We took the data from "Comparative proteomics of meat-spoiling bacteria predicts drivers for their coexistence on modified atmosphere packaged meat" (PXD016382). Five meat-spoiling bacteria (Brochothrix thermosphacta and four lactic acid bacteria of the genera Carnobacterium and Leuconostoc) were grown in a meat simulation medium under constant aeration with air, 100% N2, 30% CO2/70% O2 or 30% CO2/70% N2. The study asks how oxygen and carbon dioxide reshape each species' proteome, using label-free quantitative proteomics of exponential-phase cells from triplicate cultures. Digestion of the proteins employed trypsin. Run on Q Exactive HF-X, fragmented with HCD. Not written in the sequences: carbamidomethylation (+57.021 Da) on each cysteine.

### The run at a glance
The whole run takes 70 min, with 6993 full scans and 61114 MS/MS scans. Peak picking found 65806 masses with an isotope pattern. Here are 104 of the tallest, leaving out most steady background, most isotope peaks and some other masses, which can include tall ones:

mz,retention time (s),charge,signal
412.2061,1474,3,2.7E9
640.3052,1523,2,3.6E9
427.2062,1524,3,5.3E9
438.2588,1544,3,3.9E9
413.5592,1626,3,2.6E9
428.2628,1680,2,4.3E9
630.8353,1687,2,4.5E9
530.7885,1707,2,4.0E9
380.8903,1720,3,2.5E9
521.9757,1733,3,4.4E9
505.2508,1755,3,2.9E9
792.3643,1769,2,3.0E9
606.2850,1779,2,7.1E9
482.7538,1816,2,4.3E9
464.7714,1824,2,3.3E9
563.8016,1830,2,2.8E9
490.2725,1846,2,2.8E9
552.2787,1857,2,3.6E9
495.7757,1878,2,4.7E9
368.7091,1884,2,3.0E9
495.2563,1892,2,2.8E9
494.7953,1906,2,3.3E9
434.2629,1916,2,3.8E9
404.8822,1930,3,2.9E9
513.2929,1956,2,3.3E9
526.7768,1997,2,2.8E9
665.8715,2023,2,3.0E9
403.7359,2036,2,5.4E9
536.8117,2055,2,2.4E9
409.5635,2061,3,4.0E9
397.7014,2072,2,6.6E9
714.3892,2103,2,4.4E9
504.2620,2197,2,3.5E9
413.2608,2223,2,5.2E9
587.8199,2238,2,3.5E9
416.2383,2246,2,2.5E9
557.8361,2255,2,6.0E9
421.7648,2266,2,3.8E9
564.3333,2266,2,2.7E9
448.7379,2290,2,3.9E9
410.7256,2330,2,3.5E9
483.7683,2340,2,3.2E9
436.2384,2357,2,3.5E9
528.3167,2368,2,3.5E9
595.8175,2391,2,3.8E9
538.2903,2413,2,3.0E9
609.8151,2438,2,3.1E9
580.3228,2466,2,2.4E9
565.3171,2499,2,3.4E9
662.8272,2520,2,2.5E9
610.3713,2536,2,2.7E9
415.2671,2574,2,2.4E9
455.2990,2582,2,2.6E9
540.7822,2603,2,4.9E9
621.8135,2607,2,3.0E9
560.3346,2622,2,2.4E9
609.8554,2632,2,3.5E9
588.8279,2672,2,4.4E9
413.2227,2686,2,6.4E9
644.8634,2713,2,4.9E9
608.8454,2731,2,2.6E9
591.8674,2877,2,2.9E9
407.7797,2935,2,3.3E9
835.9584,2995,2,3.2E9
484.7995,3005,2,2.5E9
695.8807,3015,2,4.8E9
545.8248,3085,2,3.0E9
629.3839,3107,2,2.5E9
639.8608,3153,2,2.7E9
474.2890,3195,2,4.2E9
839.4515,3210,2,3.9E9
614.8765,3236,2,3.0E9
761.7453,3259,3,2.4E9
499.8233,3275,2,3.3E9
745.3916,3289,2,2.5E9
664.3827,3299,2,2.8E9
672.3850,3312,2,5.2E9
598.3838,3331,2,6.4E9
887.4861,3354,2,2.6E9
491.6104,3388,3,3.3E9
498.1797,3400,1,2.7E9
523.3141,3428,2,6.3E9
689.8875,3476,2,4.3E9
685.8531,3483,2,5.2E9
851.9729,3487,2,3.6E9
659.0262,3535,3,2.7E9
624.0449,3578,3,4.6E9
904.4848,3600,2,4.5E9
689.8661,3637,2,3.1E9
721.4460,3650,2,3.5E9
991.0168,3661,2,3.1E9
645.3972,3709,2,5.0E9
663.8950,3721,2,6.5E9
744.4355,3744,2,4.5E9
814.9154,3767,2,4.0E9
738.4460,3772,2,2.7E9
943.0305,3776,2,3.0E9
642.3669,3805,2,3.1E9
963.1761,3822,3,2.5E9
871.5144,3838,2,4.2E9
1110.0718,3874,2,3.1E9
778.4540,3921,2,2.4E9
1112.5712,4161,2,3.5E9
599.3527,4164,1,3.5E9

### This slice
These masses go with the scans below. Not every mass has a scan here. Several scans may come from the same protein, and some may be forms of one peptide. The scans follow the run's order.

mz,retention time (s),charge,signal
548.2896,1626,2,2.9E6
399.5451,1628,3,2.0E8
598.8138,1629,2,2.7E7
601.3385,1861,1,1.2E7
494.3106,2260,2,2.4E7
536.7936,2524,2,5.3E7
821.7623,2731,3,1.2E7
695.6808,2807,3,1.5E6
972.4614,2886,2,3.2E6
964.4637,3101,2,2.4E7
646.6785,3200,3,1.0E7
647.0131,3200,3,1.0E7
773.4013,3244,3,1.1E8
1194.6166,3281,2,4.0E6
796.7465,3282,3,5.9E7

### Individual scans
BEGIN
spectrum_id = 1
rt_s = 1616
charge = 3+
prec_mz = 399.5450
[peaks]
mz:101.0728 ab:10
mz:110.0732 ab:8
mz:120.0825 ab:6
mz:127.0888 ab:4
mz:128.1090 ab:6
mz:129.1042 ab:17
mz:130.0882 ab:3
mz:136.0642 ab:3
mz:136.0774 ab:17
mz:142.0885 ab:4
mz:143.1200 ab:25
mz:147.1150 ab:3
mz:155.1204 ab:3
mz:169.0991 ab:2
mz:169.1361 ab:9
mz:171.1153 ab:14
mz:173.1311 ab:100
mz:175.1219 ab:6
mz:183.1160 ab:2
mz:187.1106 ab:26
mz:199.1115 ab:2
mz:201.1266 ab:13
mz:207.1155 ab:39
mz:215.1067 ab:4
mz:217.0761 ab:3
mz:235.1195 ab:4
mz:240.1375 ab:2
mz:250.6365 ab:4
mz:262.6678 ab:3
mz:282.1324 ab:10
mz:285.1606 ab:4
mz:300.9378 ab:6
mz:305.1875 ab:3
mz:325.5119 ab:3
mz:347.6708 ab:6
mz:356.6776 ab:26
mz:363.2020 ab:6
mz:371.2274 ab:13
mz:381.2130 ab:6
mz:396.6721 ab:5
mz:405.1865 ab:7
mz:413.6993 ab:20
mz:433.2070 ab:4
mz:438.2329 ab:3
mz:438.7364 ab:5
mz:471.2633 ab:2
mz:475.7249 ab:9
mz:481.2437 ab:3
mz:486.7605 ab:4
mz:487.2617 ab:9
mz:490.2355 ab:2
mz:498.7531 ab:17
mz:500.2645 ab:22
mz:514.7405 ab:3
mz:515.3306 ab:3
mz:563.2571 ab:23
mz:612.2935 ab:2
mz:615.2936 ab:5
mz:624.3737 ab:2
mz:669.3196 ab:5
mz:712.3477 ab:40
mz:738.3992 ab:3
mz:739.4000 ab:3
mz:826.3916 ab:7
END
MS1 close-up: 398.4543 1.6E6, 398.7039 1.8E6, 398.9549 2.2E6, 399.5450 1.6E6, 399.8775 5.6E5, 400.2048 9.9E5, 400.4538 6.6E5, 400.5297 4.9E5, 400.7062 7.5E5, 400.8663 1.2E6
Top hit: TVGLNPDHSTR
P(correct): 99%
Annotated peaks:
110.0732 imm(H)
143.1200 internal GL-CO
171.1153 internal GL
173.1311 a2
175.1219 y1
183.1160 b2-H2O
201.1266 b2
240.1375 b3-H2O
250.6365 y4^2
285.1606 internal GLN
347.6708 y6-H2O^2
356.6776 y6^2
363.2020 y3
405.1865 y7-NH3^2
413.6993 y7^2
490.2355 y9-NH3^2
498.7531 y9^2
500.2645 y4
615.2936 y5
712.3477 y6
826.3916 y7

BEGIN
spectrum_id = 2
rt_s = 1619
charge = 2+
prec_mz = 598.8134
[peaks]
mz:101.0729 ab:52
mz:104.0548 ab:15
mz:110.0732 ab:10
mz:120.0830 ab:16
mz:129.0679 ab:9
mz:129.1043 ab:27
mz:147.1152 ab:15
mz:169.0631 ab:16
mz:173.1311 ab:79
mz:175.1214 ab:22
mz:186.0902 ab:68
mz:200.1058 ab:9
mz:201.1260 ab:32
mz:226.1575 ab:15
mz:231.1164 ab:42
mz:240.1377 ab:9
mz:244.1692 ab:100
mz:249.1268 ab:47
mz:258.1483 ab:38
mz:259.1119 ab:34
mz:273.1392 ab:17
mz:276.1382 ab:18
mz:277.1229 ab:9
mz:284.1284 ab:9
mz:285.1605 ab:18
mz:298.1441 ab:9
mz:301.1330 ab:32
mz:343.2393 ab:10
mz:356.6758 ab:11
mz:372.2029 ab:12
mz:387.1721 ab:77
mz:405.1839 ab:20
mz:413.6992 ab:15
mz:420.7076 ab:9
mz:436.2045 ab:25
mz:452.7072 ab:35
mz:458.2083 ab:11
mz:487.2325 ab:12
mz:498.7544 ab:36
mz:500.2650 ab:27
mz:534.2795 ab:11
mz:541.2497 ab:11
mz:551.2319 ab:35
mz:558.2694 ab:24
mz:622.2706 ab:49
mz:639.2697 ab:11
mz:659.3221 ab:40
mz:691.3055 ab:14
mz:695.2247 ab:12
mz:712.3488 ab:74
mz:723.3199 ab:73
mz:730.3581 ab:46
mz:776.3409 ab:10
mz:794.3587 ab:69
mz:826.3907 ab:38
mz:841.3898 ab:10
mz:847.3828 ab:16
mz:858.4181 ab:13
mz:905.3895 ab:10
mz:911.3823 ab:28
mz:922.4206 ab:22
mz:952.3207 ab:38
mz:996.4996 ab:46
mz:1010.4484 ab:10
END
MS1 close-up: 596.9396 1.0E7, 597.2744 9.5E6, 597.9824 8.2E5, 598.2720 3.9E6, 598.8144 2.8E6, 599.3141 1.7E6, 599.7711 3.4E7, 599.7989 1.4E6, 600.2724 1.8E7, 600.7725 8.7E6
Same neutral mass as scan 1, in a different charge state and at about the same time. The peaks in common include that scan's b2, y1, y4, y6, y6^2, y7, y7^2 and y9^2.
Top hit: TVGLNPDHSTR
P(correct): 99%
Annotated peaks:
110.0732 imm(H)
173.1311 a2
175.1214 y1
201.1260 b2
240.1377 b3-H2O
258.1483 b3
285.1605 internal GLN
356.6758 y6^2
405.1839 y7-NH3^2
413.6992 y7^2
498.7544 y9^2
500.2650 y4
712.3488 y6
826.3907 y7
996.4996 y9
Likely interfering peptide: EFQATADNM(ox)R [z=2] - b2 277.1229, y3 436.2045, y4 551.2319, y5 622.2706, y6 723.3199, y7 794.3587, y8 922.4206

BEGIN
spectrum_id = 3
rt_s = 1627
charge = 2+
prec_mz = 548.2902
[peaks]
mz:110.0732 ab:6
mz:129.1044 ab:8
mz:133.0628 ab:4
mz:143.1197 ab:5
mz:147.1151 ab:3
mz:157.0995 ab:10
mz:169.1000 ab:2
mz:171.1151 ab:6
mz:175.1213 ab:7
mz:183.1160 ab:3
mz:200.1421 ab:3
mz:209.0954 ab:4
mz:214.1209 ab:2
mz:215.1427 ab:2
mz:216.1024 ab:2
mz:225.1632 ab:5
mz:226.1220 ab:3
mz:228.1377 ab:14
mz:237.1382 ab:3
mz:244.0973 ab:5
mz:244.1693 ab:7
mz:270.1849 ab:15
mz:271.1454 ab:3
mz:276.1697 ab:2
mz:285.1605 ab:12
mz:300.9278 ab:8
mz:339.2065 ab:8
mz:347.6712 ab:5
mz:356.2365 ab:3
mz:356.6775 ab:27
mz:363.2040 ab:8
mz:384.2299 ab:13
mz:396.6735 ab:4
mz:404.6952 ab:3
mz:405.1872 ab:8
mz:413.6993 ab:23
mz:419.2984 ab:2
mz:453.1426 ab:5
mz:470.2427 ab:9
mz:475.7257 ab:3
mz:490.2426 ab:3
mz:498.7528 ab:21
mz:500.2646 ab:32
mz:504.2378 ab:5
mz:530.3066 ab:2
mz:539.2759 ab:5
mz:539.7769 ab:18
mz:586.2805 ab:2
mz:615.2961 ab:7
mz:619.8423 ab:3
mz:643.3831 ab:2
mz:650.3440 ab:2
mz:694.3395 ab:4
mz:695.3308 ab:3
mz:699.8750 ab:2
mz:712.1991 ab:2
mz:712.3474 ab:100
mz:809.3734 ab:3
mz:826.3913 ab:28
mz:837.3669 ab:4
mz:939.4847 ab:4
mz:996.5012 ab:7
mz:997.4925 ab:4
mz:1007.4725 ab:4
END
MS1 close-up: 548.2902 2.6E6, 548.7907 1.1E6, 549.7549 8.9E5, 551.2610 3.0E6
Relative to scan 2, the neutral mass is about 101.05 Da lighter. The peaks in common include that scan's y1, y4, y6, y6^2, y7, y7^2, y9 and y9^2. Moved by the same mass: that scan's b3 to 157.0995 (b2 here).
Top hit: VGLNPDHSTR
P(correct): 99%
Annotated peaks:
110.0732 imm(H)
129.1044 a2
143.1197 internal GL-CO
157.0995 b2
171.1151 internal GL
175.1213 y1
200.1421 internal LN-CO
228.1377 internal LN
270.1849 b3
276.1697 y2
285.1605 internal GLN
347.6712 y6-H2O^2
356.2365 a4
356.6775 y6^2
363.2040 y3
384.2299 b4
404.6952 y7-H2O^2
405.1872 y7-NH3^2
413.6993 y7^2
470.2427 y8^2
490.2426 y9-NH3^2
498.7528 y9^2
500.2646 y4
539.7769 p-NH3^2
615.2961 y5
694.3395 y6-H2O
712.3474 y6
826.3913 y7
939.4847 y8
996.5012 y9

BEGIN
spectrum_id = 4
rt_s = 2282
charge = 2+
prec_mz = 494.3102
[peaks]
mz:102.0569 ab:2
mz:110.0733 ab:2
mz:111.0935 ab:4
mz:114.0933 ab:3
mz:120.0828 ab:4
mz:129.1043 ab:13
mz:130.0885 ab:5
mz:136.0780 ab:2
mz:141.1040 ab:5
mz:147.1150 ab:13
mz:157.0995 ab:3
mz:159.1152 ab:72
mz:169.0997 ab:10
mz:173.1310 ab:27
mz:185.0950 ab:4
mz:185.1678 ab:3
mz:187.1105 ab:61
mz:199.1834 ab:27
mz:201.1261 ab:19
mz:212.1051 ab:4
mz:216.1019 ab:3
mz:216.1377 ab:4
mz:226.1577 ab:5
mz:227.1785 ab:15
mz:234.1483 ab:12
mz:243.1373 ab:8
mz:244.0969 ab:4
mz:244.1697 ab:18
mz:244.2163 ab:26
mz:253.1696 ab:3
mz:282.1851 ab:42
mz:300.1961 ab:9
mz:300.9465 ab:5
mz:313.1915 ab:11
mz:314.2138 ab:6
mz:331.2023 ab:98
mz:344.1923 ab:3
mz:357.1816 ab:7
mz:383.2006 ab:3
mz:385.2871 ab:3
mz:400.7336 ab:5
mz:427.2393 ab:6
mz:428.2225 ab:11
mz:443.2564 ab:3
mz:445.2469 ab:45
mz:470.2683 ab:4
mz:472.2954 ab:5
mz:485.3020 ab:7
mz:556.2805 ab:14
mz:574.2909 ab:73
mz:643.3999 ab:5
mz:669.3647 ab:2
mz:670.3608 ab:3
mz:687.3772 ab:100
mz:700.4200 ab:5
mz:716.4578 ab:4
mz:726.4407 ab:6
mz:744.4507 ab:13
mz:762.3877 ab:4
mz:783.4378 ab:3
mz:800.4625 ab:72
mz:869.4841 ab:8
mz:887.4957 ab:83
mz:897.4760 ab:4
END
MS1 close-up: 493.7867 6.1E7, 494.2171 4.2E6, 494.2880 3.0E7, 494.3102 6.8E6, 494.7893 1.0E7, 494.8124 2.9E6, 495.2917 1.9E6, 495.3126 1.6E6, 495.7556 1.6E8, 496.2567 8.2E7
Top hit: IRIPYTPK
P(correct): 90%
Annotated peaks:
130.0885 y1-NH3
136.0780 imm(Y)
147.1150 y1
244.1697 y2
253.1696 b2-NH3
313.1915 b5-H2O^2
485.3020 p-H2O^2
643.3999 b5
726.4407 b6-H2O
744.4507 b6

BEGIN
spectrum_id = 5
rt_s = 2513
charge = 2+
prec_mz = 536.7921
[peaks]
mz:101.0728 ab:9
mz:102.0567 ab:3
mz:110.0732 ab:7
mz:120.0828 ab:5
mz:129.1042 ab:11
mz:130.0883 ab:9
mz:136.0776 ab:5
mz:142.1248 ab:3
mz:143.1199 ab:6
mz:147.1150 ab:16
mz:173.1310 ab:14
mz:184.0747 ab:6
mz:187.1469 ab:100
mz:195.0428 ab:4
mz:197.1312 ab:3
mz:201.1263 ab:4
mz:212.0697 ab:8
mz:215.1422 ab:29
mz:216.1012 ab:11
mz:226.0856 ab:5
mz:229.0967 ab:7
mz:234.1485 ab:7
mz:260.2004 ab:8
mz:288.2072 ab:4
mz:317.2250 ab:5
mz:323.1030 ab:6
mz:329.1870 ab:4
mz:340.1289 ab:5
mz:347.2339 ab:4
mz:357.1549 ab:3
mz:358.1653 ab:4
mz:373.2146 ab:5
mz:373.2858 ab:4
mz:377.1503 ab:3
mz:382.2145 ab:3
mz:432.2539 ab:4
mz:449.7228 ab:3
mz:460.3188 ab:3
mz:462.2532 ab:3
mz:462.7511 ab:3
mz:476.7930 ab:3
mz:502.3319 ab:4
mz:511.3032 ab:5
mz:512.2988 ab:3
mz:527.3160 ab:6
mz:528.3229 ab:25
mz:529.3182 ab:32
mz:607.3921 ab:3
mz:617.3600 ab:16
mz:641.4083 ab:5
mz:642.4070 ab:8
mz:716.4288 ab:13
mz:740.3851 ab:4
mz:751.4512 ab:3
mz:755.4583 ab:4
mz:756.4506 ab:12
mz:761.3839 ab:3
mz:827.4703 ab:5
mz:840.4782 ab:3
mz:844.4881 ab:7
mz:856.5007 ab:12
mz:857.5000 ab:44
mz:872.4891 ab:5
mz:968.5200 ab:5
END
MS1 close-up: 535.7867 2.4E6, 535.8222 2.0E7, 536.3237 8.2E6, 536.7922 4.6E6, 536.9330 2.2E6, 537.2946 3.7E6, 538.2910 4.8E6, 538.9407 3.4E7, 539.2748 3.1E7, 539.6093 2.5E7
Top hit: NNQVDELLK
P(correct): 99%
Annotated peaks:
101.0728 imm(Q)
102.0567 imm(E)
129.1042 y1-H2O
130.0883 y1-NH3
147.1150 y1
212.0697 b2-NH3
229.0967 b2
260.2004 y2
340.1289 b3-NH3
357.1549 b3
373.2858 y3
502.3319 y4
617.3600 y5
716.4288 y6
827.4703 y7-NH3
844.4881 y7
Likely interfering peptide: TLTNLPNGLK [z=2] - b2 215.1422, y3 317.2250, y5 528.3229, y6 641.4083, y8 856.5007

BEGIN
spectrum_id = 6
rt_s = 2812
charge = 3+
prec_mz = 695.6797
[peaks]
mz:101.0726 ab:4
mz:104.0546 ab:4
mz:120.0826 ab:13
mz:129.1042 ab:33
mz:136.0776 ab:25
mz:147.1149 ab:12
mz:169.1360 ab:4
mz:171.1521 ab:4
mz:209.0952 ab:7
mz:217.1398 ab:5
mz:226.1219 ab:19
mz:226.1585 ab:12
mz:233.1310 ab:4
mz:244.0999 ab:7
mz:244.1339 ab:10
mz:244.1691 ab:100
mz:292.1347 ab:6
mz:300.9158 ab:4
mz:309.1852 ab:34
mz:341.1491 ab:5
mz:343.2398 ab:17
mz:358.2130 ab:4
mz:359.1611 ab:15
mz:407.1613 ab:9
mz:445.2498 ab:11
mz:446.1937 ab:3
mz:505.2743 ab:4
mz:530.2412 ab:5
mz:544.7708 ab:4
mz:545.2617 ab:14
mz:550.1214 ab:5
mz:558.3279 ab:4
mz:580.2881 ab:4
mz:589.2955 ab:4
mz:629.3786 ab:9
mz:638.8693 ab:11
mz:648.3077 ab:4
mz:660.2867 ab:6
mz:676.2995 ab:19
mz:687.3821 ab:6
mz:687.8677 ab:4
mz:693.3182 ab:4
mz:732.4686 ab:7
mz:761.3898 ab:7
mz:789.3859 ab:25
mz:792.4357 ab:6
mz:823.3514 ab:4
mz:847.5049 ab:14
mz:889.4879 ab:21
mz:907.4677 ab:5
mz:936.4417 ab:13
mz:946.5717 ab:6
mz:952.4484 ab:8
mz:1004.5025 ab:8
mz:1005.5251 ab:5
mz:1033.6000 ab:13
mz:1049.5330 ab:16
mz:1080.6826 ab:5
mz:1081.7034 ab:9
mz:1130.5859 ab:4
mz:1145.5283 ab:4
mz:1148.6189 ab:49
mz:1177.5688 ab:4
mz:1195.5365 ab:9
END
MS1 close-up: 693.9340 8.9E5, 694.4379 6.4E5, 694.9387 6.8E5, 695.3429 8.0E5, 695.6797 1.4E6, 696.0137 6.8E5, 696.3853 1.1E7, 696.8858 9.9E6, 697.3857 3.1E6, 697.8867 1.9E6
Top hit: REMQMIYQDPYASLNPK picked at isotope +1
P(correct): 99%
Annotated peaks:
101.0726 imm(Q)
104.0546 imm(M)
129.1042 y1-H2O
136.0776 imm(Y)
147.1149 y1
226.1585 y2-H2O
244.1691 y2
341.1491 internal QDP
358.2130 y3
407.1613 internal YQD
445.2498 y8^2
545.2617 b4
558.3279 y5
629.3786 y6
648.3077 a5
676.2995 b5
761.3898 y13-H2O^2
789.3859 b6
792.4357 y7
889.4879 y8
952.4484 b7
1004.5025 y9
1195.5365 b9

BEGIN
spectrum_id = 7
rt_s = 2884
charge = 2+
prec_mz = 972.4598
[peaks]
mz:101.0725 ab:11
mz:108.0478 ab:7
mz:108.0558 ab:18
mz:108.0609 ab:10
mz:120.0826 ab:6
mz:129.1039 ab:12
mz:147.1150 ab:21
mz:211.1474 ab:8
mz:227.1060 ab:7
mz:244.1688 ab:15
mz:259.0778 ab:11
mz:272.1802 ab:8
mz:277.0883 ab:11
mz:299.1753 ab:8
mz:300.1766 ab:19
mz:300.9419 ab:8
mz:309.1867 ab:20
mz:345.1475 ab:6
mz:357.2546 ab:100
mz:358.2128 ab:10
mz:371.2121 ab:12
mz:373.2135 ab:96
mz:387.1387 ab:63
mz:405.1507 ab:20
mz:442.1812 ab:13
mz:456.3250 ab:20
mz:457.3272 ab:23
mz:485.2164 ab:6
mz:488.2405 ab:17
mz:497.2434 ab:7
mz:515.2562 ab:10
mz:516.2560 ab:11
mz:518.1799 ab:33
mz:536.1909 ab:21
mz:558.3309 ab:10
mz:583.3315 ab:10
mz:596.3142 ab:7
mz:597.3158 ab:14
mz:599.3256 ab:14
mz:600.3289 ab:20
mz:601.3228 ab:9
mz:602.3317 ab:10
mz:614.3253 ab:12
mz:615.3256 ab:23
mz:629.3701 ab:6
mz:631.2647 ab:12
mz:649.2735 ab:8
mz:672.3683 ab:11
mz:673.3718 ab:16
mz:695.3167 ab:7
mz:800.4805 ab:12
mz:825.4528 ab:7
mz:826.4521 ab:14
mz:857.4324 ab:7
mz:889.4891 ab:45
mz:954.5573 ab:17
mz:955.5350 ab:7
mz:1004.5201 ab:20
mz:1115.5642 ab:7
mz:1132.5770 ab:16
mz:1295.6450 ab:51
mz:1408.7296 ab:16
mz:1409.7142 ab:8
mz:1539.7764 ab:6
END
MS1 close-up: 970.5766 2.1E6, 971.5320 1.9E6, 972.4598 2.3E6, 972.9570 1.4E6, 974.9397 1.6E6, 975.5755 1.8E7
Top hit: EM(ox)QMIYQDPYASLNPK
P(correct): 99%
Annotated peaks:
101.0725 imm(Q)
129.1039 y1-H2O
147.1150 y1
244.1688 y2
259.0778 b2-H2O
277.0883 b2
358.2128 y3
387.1387 b3-H2O
405.1507 b3
518.1799 b4-H2O
536.1909 b4
558.3309 y5
629.3701 y6
631.2647 b5-H2O
649.2735 b5
889.4891 y8
1004.5201 y9
1132.5770 y10
1295.6450 y11
1408.7296 y12
1539.7764 y13

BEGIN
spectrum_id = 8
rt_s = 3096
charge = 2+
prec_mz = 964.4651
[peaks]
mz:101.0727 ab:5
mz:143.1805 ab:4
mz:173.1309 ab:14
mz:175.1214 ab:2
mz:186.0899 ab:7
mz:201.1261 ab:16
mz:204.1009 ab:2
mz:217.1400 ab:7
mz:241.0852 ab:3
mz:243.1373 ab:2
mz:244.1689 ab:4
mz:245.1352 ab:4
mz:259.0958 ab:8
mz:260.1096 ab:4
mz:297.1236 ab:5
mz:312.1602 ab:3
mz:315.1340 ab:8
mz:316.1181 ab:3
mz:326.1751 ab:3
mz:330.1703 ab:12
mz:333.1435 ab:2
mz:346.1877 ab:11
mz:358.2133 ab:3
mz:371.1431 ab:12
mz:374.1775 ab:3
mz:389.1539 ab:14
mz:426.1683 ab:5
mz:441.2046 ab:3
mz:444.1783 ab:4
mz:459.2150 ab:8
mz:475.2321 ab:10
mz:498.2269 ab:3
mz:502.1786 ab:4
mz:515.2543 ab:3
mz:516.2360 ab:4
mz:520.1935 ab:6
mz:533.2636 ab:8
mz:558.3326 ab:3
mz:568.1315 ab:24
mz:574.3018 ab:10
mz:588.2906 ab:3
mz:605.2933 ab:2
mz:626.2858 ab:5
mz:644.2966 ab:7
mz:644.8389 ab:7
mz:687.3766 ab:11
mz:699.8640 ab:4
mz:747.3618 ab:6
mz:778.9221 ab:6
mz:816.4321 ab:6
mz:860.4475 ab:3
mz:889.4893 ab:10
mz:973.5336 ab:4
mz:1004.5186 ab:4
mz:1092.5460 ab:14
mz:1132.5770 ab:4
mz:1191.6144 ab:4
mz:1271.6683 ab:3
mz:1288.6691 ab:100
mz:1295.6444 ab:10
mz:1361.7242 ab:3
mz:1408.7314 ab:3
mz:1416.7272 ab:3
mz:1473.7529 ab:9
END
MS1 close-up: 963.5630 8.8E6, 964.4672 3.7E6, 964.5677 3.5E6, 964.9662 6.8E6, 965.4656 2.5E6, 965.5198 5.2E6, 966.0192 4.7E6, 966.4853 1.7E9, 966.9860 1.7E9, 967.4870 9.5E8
Against scan 7, the neutral mass is about 15.99 Da lighter. Shared peaks include that scan's y2, y3, y5, y8, y9, y10, y11 and y12. Moved by the same mass: that scan's b3 to 389.1539, b4 to 520.1935.
Top hit: EMQMIYQDPYASLNPK
P(correct): 99%
Annotated peaks:
101.0727 imm(Q)
244.1689 y2
358.2133 y3
371.1431 b3-H2O
389.1539 b3
520.1935 b4
558.3326 y5
889.4893 y8
1004.5186 y9
1132.5770 y10
1295.6444 y11
1408.7314 y12

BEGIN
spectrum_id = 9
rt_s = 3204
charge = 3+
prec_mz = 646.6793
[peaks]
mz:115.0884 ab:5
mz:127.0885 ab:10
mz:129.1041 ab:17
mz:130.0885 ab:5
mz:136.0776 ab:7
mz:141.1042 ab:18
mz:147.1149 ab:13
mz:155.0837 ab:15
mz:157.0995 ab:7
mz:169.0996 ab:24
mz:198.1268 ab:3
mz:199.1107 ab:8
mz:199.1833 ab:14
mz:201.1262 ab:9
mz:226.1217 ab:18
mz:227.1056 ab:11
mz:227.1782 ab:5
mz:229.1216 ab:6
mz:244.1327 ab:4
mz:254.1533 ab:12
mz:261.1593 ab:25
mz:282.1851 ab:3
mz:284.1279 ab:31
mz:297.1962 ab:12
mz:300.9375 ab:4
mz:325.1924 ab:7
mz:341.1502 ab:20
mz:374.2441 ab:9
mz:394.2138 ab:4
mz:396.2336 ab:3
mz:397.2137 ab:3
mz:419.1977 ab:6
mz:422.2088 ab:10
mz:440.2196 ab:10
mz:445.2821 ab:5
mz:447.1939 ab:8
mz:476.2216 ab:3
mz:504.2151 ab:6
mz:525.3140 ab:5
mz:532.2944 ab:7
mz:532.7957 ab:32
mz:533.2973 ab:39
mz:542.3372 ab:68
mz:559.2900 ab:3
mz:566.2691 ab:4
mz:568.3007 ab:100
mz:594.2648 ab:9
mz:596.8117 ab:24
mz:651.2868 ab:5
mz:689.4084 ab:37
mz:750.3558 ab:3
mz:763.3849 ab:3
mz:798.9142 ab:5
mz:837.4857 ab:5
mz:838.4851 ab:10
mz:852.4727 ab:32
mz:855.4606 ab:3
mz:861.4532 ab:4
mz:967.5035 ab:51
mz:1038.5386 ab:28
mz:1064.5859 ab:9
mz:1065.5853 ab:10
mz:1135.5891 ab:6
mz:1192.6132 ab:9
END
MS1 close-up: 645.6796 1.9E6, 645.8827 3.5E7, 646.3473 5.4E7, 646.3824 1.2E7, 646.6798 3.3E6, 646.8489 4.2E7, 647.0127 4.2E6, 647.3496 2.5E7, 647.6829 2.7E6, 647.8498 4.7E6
Top hit: DIIAEGIDIHGLAASTADR
P(correct): 60%
Annotated peaks:
201.1262 a2
229.1216 b2
763.3849 y15^2
798.9142 y16^2
855.4606 y17^2
861.4532 y9
Likely interfering peptide: VGPADYFPALNK [z=2] - y1 147.1149, b2 157.0995, b3 254.1533, y2 261.1593, b4 325.1924, y3 374.2441, b5 440.2196, y4 445.2821, y5 542.3372, y6 689.4084, b7 750.3558, y7 852.4727, y8 967.5035, y9 1038.5386, y10 1135.5891, y11 1192.6132

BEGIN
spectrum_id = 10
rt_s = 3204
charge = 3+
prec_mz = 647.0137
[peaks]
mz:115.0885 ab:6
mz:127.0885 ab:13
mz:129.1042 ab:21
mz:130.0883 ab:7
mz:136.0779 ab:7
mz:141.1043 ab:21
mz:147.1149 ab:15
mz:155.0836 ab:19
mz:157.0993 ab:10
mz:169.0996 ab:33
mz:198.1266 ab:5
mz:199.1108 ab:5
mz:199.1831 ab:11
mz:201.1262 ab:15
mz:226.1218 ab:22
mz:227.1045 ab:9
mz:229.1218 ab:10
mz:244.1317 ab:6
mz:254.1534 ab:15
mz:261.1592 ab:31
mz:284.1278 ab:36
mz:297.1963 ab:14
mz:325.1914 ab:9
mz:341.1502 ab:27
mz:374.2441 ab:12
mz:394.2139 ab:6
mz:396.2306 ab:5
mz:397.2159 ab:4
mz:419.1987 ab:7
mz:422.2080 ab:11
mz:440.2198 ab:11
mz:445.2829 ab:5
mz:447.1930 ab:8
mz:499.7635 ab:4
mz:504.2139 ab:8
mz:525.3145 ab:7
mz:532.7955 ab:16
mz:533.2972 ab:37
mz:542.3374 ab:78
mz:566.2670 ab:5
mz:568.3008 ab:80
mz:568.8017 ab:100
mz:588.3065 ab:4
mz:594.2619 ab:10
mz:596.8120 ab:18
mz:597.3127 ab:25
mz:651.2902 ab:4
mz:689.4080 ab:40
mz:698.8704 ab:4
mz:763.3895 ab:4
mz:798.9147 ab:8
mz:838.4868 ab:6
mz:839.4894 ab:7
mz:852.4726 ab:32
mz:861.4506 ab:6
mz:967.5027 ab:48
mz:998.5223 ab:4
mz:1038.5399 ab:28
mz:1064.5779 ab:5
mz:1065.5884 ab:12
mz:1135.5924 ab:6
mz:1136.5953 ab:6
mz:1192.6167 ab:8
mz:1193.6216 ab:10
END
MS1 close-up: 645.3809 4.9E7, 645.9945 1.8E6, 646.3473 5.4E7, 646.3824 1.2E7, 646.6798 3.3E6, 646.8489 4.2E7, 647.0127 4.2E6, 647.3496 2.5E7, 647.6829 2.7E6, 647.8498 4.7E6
Top hit: DIIAEGIDIHGLAASTADR picked at isotope +1
P(correct): 75%
Annotated peaks:
201.1262 a2
229.1218 b2
394.2139 y8-NH3^2
499.7635 y10^2
698.8704 y14^2
763.3895 y15^2
798.9147 y16^2
861.4506 y9
998.5223 y10

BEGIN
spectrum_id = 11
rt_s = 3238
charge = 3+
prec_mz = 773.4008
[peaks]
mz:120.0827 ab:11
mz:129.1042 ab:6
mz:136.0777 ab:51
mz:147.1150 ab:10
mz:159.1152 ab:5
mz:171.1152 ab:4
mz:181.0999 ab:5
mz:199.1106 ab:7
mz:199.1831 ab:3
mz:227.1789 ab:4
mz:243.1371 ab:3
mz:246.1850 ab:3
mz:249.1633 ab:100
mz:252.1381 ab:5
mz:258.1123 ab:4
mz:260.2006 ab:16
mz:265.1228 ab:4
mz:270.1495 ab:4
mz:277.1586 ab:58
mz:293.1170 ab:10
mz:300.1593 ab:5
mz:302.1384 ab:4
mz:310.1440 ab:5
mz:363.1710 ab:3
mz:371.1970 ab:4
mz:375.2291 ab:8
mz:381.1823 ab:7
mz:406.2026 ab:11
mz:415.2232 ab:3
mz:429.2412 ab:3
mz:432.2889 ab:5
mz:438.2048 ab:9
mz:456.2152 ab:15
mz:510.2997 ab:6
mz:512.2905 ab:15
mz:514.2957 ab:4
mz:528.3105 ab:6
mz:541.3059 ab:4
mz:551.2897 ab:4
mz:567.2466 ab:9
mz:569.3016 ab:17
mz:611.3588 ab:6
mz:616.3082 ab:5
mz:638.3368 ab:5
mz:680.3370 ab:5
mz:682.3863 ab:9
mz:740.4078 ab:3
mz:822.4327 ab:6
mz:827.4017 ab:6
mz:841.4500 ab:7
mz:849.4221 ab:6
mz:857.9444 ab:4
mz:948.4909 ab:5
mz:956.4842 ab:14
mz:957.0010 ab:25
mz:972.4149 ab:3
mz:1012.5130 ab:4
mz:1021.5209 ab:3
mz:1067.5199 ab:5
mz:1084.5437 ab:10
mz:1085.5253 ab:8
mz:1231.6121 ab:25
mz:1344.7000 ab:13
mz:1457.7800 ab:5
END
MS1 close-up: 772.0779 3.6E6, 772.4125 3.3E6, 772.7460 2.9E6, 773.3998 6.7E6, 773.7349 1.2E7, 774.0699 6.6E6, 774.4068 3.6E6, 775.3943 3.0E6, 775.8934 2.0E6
Top hit: LYEPTAGEIIFQDTEVHDIK
P(correct): 99%
Annotated peaks:
120.0827 imm(F)
129.1042 y1-H2O
136.0777 imm(Y)
147.1150 y1
171.1152 internal PT-CO
181.0999 internal PT-H2O
199.1106 internal PT
199.1831 internal II-CO
227.1789 internal II
243.1371 internal EI
249.1633 a2
252.1381 internal PTA-H2O
258.1123 internal AGE
260.2006 y2
265.1228 internal YE-CO
270.1495 internal PTA
277.1586 b2
293.1170 internal YE
300.1593 internal GEI
371.1970 internal AGEI
375.2291 y3
406.2026 b3
456.2152 internal PTAGE
512.2905 y4
569.3016 internal PTAGEI
611.3588 y5
616.3082 y10^2
638.3368 y17^3
740.4078 y6
822.4327 y14^2
841.4500 y7
857.9444 y15^2
948.4909 y17-NH3^2
956.4842 y8
957.0010 y17^2
1012.5130 y18-H2O^2
1021.5209 y18^2
1067.5199 y9-NH3
1084.5437 y9
1231.6121 y10
1344.7000 y11
1457.7800 y12

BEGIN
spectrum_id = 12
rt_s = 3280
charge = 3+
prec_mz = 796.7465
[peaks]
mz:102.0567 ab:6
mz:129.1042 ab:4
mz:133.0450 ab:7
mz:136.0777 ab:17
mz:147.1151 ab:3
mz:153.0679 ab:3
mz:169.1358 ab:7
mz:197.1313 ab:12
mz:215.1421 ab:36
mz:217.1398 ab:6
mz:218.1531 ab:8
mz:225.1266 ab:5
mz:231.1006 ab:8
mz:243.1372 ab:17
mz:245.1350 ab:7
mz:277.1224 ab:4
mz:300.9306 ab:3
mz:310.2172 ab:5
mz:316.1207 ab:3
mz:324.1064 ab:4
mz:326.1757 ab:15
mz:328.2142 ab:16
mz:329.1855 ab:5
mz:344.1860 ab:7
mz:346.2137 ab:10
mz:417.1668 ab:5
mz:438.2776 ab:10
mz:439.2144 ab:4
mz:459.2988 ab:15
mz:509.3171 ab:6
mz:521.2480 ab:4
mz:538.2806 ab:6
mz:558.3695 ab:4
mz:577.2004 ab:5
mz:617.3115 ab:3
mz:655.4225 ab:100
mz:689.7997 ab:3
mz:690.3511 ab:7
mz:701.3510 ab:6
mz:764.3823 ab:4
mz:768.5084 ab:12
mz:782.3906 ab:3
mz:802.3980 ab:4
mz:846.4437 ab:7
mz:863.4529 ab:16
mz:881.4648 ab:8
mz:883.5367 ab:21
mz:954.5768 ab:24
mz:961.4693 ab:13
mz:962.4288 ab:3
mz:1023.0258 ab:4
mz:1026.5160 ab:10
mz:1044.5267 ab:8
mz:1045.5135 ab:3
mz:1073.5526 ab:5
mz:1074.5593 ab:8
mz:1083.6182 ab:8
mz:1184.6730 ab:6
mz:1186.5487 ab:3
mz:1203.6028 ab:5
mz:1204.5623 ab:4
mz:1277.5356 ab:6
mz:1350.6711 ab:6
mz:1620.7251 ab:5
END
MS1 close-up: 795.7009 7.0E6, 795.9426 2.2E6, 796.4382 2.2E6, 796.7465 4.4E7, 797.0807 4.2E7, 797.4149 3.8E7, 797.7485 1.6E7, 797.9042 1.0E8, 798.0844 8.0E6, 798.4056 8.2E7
Top hit: EITPGHFVYCTEADIPVLQAK
P(correct): 99%
Annotated peaks:
102.0567 a1
129.1042 y1-H2O
133.0450 imm(C(cam))
136.0777 imm(Y)
147.1151 y1
169.1358 internal PV-CO
197.1313 internal PV
215.1421 a2
218.1531 y2
225.1266 b2-H2O
231.1006 internal TE
243.1372 b2
310.2172 internal IPV
316.1207 internal EAD
324.1064 internal YC
326.1757 b3-H2O
328.2142 y6^2
329.1855 y3-NH3
344.1860 b3
346.2137 y3
417.1668 internal TEAD
438.2776 internal PVLQ
439.2144 internal PGHF
459.2988 y4
509.3171 internal PVLQA
538.2806 internal PGHFV
558.3695 y5
617.3115 b6-H2O
655.4225 y6
701.3510 internal PGHFVY
764.3823 b7-H2O
768.5084 y7
782.3906 b7
863.4529 b8-H2O
881.4648 b8
883.5367 y8
954.5768 y9
1023.0258 y18^2
1026.5160 b9-H2O
1044.5267 b9
1073.5526 y19^2
1083.6182 y10
1184.6730 y11
1186.5487 b10-H2O
1204.5623 b10
1620.7251 b14

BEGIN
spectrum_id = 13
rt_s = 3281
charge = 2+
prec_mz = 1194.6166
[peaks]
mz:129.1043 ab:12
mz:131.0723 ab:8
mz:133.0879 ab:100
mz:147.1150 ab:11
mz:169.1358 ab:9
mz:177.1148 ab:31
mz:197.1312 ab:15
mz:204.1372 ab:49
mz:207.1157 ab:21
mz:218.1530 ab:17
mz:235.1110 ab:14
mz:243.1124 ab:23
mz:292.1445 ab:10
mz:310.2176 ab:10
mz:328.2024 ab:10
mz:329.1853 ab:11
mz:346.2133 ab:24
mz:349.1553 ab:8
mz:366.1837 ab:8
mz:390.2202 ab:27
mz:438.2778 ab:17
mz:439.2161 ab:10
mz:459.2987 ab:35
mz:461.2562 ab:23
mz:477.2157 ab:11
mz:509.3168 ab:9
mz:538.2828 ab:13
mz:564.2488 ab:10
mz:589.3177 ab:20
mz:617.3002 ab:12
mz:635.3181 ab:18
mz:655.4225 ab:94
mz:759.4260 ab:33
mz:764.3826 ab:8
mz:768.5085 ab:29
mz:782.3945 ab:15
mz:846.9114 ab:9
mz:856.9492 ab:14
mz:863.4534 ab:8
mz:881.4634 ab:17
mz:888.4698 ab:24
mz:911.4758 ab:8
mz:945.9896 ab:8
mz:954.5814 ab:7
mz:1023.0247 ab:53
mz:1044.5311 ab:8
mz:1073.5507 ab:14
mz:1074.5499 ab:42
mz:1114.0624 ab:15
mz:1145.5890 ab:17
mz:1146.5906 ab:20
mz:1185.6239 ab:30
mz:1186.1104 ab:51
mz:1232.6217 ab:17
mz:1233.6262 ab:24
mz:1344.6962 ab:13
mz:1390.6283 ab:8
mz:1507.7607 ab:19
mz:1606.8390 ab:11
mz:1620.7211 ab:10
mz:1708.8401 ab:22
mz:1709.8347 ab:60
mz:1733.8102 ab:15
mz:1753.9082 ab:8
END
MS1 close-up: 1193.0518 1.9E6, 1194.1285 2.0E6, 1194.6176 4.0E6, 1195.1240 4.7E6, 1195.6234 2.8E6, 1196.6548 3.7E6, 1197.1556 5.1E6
The same neutral mass as scan 12, in a different charge state and at about the same time. The peaks in common include scan 12's y2, y3, y4, y6, y7, y9, y18^2 and y19^2.
Top hit: EITPGHFVYCTEADIPVLQAK
P(correct): 99%
Annotated peaks:
129.1043 y1-H2O
147.1150 y1
218.1530 y2
292.1445 internal PGH
310.2176 internal IPV
328.2024 y3-H2O
329.1853 y3-NH3
346.2133 y3
438.2778 internal PVLQ
439.2161 internal PGHF
459.2987 y4
509.3168 internal PVLQA
538.2828 internal PGHFV
635.3181 b6
655.4225 y6
764.3826 b7-H2O
768.5085 y7
782.3945 b7
863.4534 b8-H2O
881.4634 b8
945.9896 y16^2
954.5814 y9
1023.0247 y18^2
1044.5311 b9
1073.5507 y19^2
1186.1104 p-NH3^2
1344.6962 y12
1507.7607 y13
1606.8390 y14
1620.7211 b14
1733.8102 b15
1753.9082 y15

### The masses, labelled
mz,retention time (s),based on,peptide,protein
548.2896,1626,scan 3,VGLNPDHSTR,ABC transporter ATP-binding protein (A0A5F0N166)
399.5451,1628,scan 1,TVGLNPDHSTR,ABC transporter ATP-binding protein (A0A5F0N166)
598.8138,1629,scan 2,TVGLNPDHSTR,ABC transporter ATP-binding protein (A0A5F0N166)
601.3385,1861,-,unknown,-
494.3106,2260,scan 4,IRIPYTPK,ABC transporter ATP-binding protein (A0A5F0N166)
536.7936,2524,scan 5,NNQVDELLK,ABC transporter ATP-binding protein (A0A5F0N166)
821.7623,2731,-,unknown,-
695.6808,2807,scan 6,REMQMIYQDPYASLNPK picked at isotope +1,ABC transporter ATP-binding protein (A0A5F0N166)
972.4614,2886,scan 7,EM(ox)QMIYQDPYASLNPK,ABC transporter ATP-binding protein (A0A5F0N166)
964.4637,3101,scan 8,EMQMIYQDPYASLNPK,ABC transporter ATP-binding protein (A0A5F0N166)
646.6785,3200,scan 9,DIIAEGIDIHGLAASTADR (uncertain),"ABC transporter ATP-binding protein (A0A5F0N166), if the peptide is right"
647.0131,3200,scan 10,DIIAEGIDIHGLAASTADR picked at isotope +1 (uncertain),"ABC transporter ATP-binding protein (A0A5F0N166), if the peptide is right"
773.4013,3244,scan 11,LYEPTAGEIIFQDTEVHDIK,ABC transporter ATP-binding protein (A0A5F0N166)
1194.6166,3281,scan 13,EITPGHFVYCTEADIPVLQAK,ABC transporter ATP-binding protein (A0A5F0N166)
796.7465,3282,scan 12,EITPGHFVYCTEADIPVLQAK,ABC transporter ATP-binding protein (A0A5F0N166)

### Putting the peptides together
- Scans 1, 2, 3, 4, 5, 6, 7, 8, 11, 12 and 13: 8 peptides of ABC transporter ATP-binding protein (CKN69_08160, A0A5F0N166). These scans cover residues 61-80, 90-106, 130-149, 269-276 and 287-307 of its 313 residues. Scans 9 and 10 may belong here too.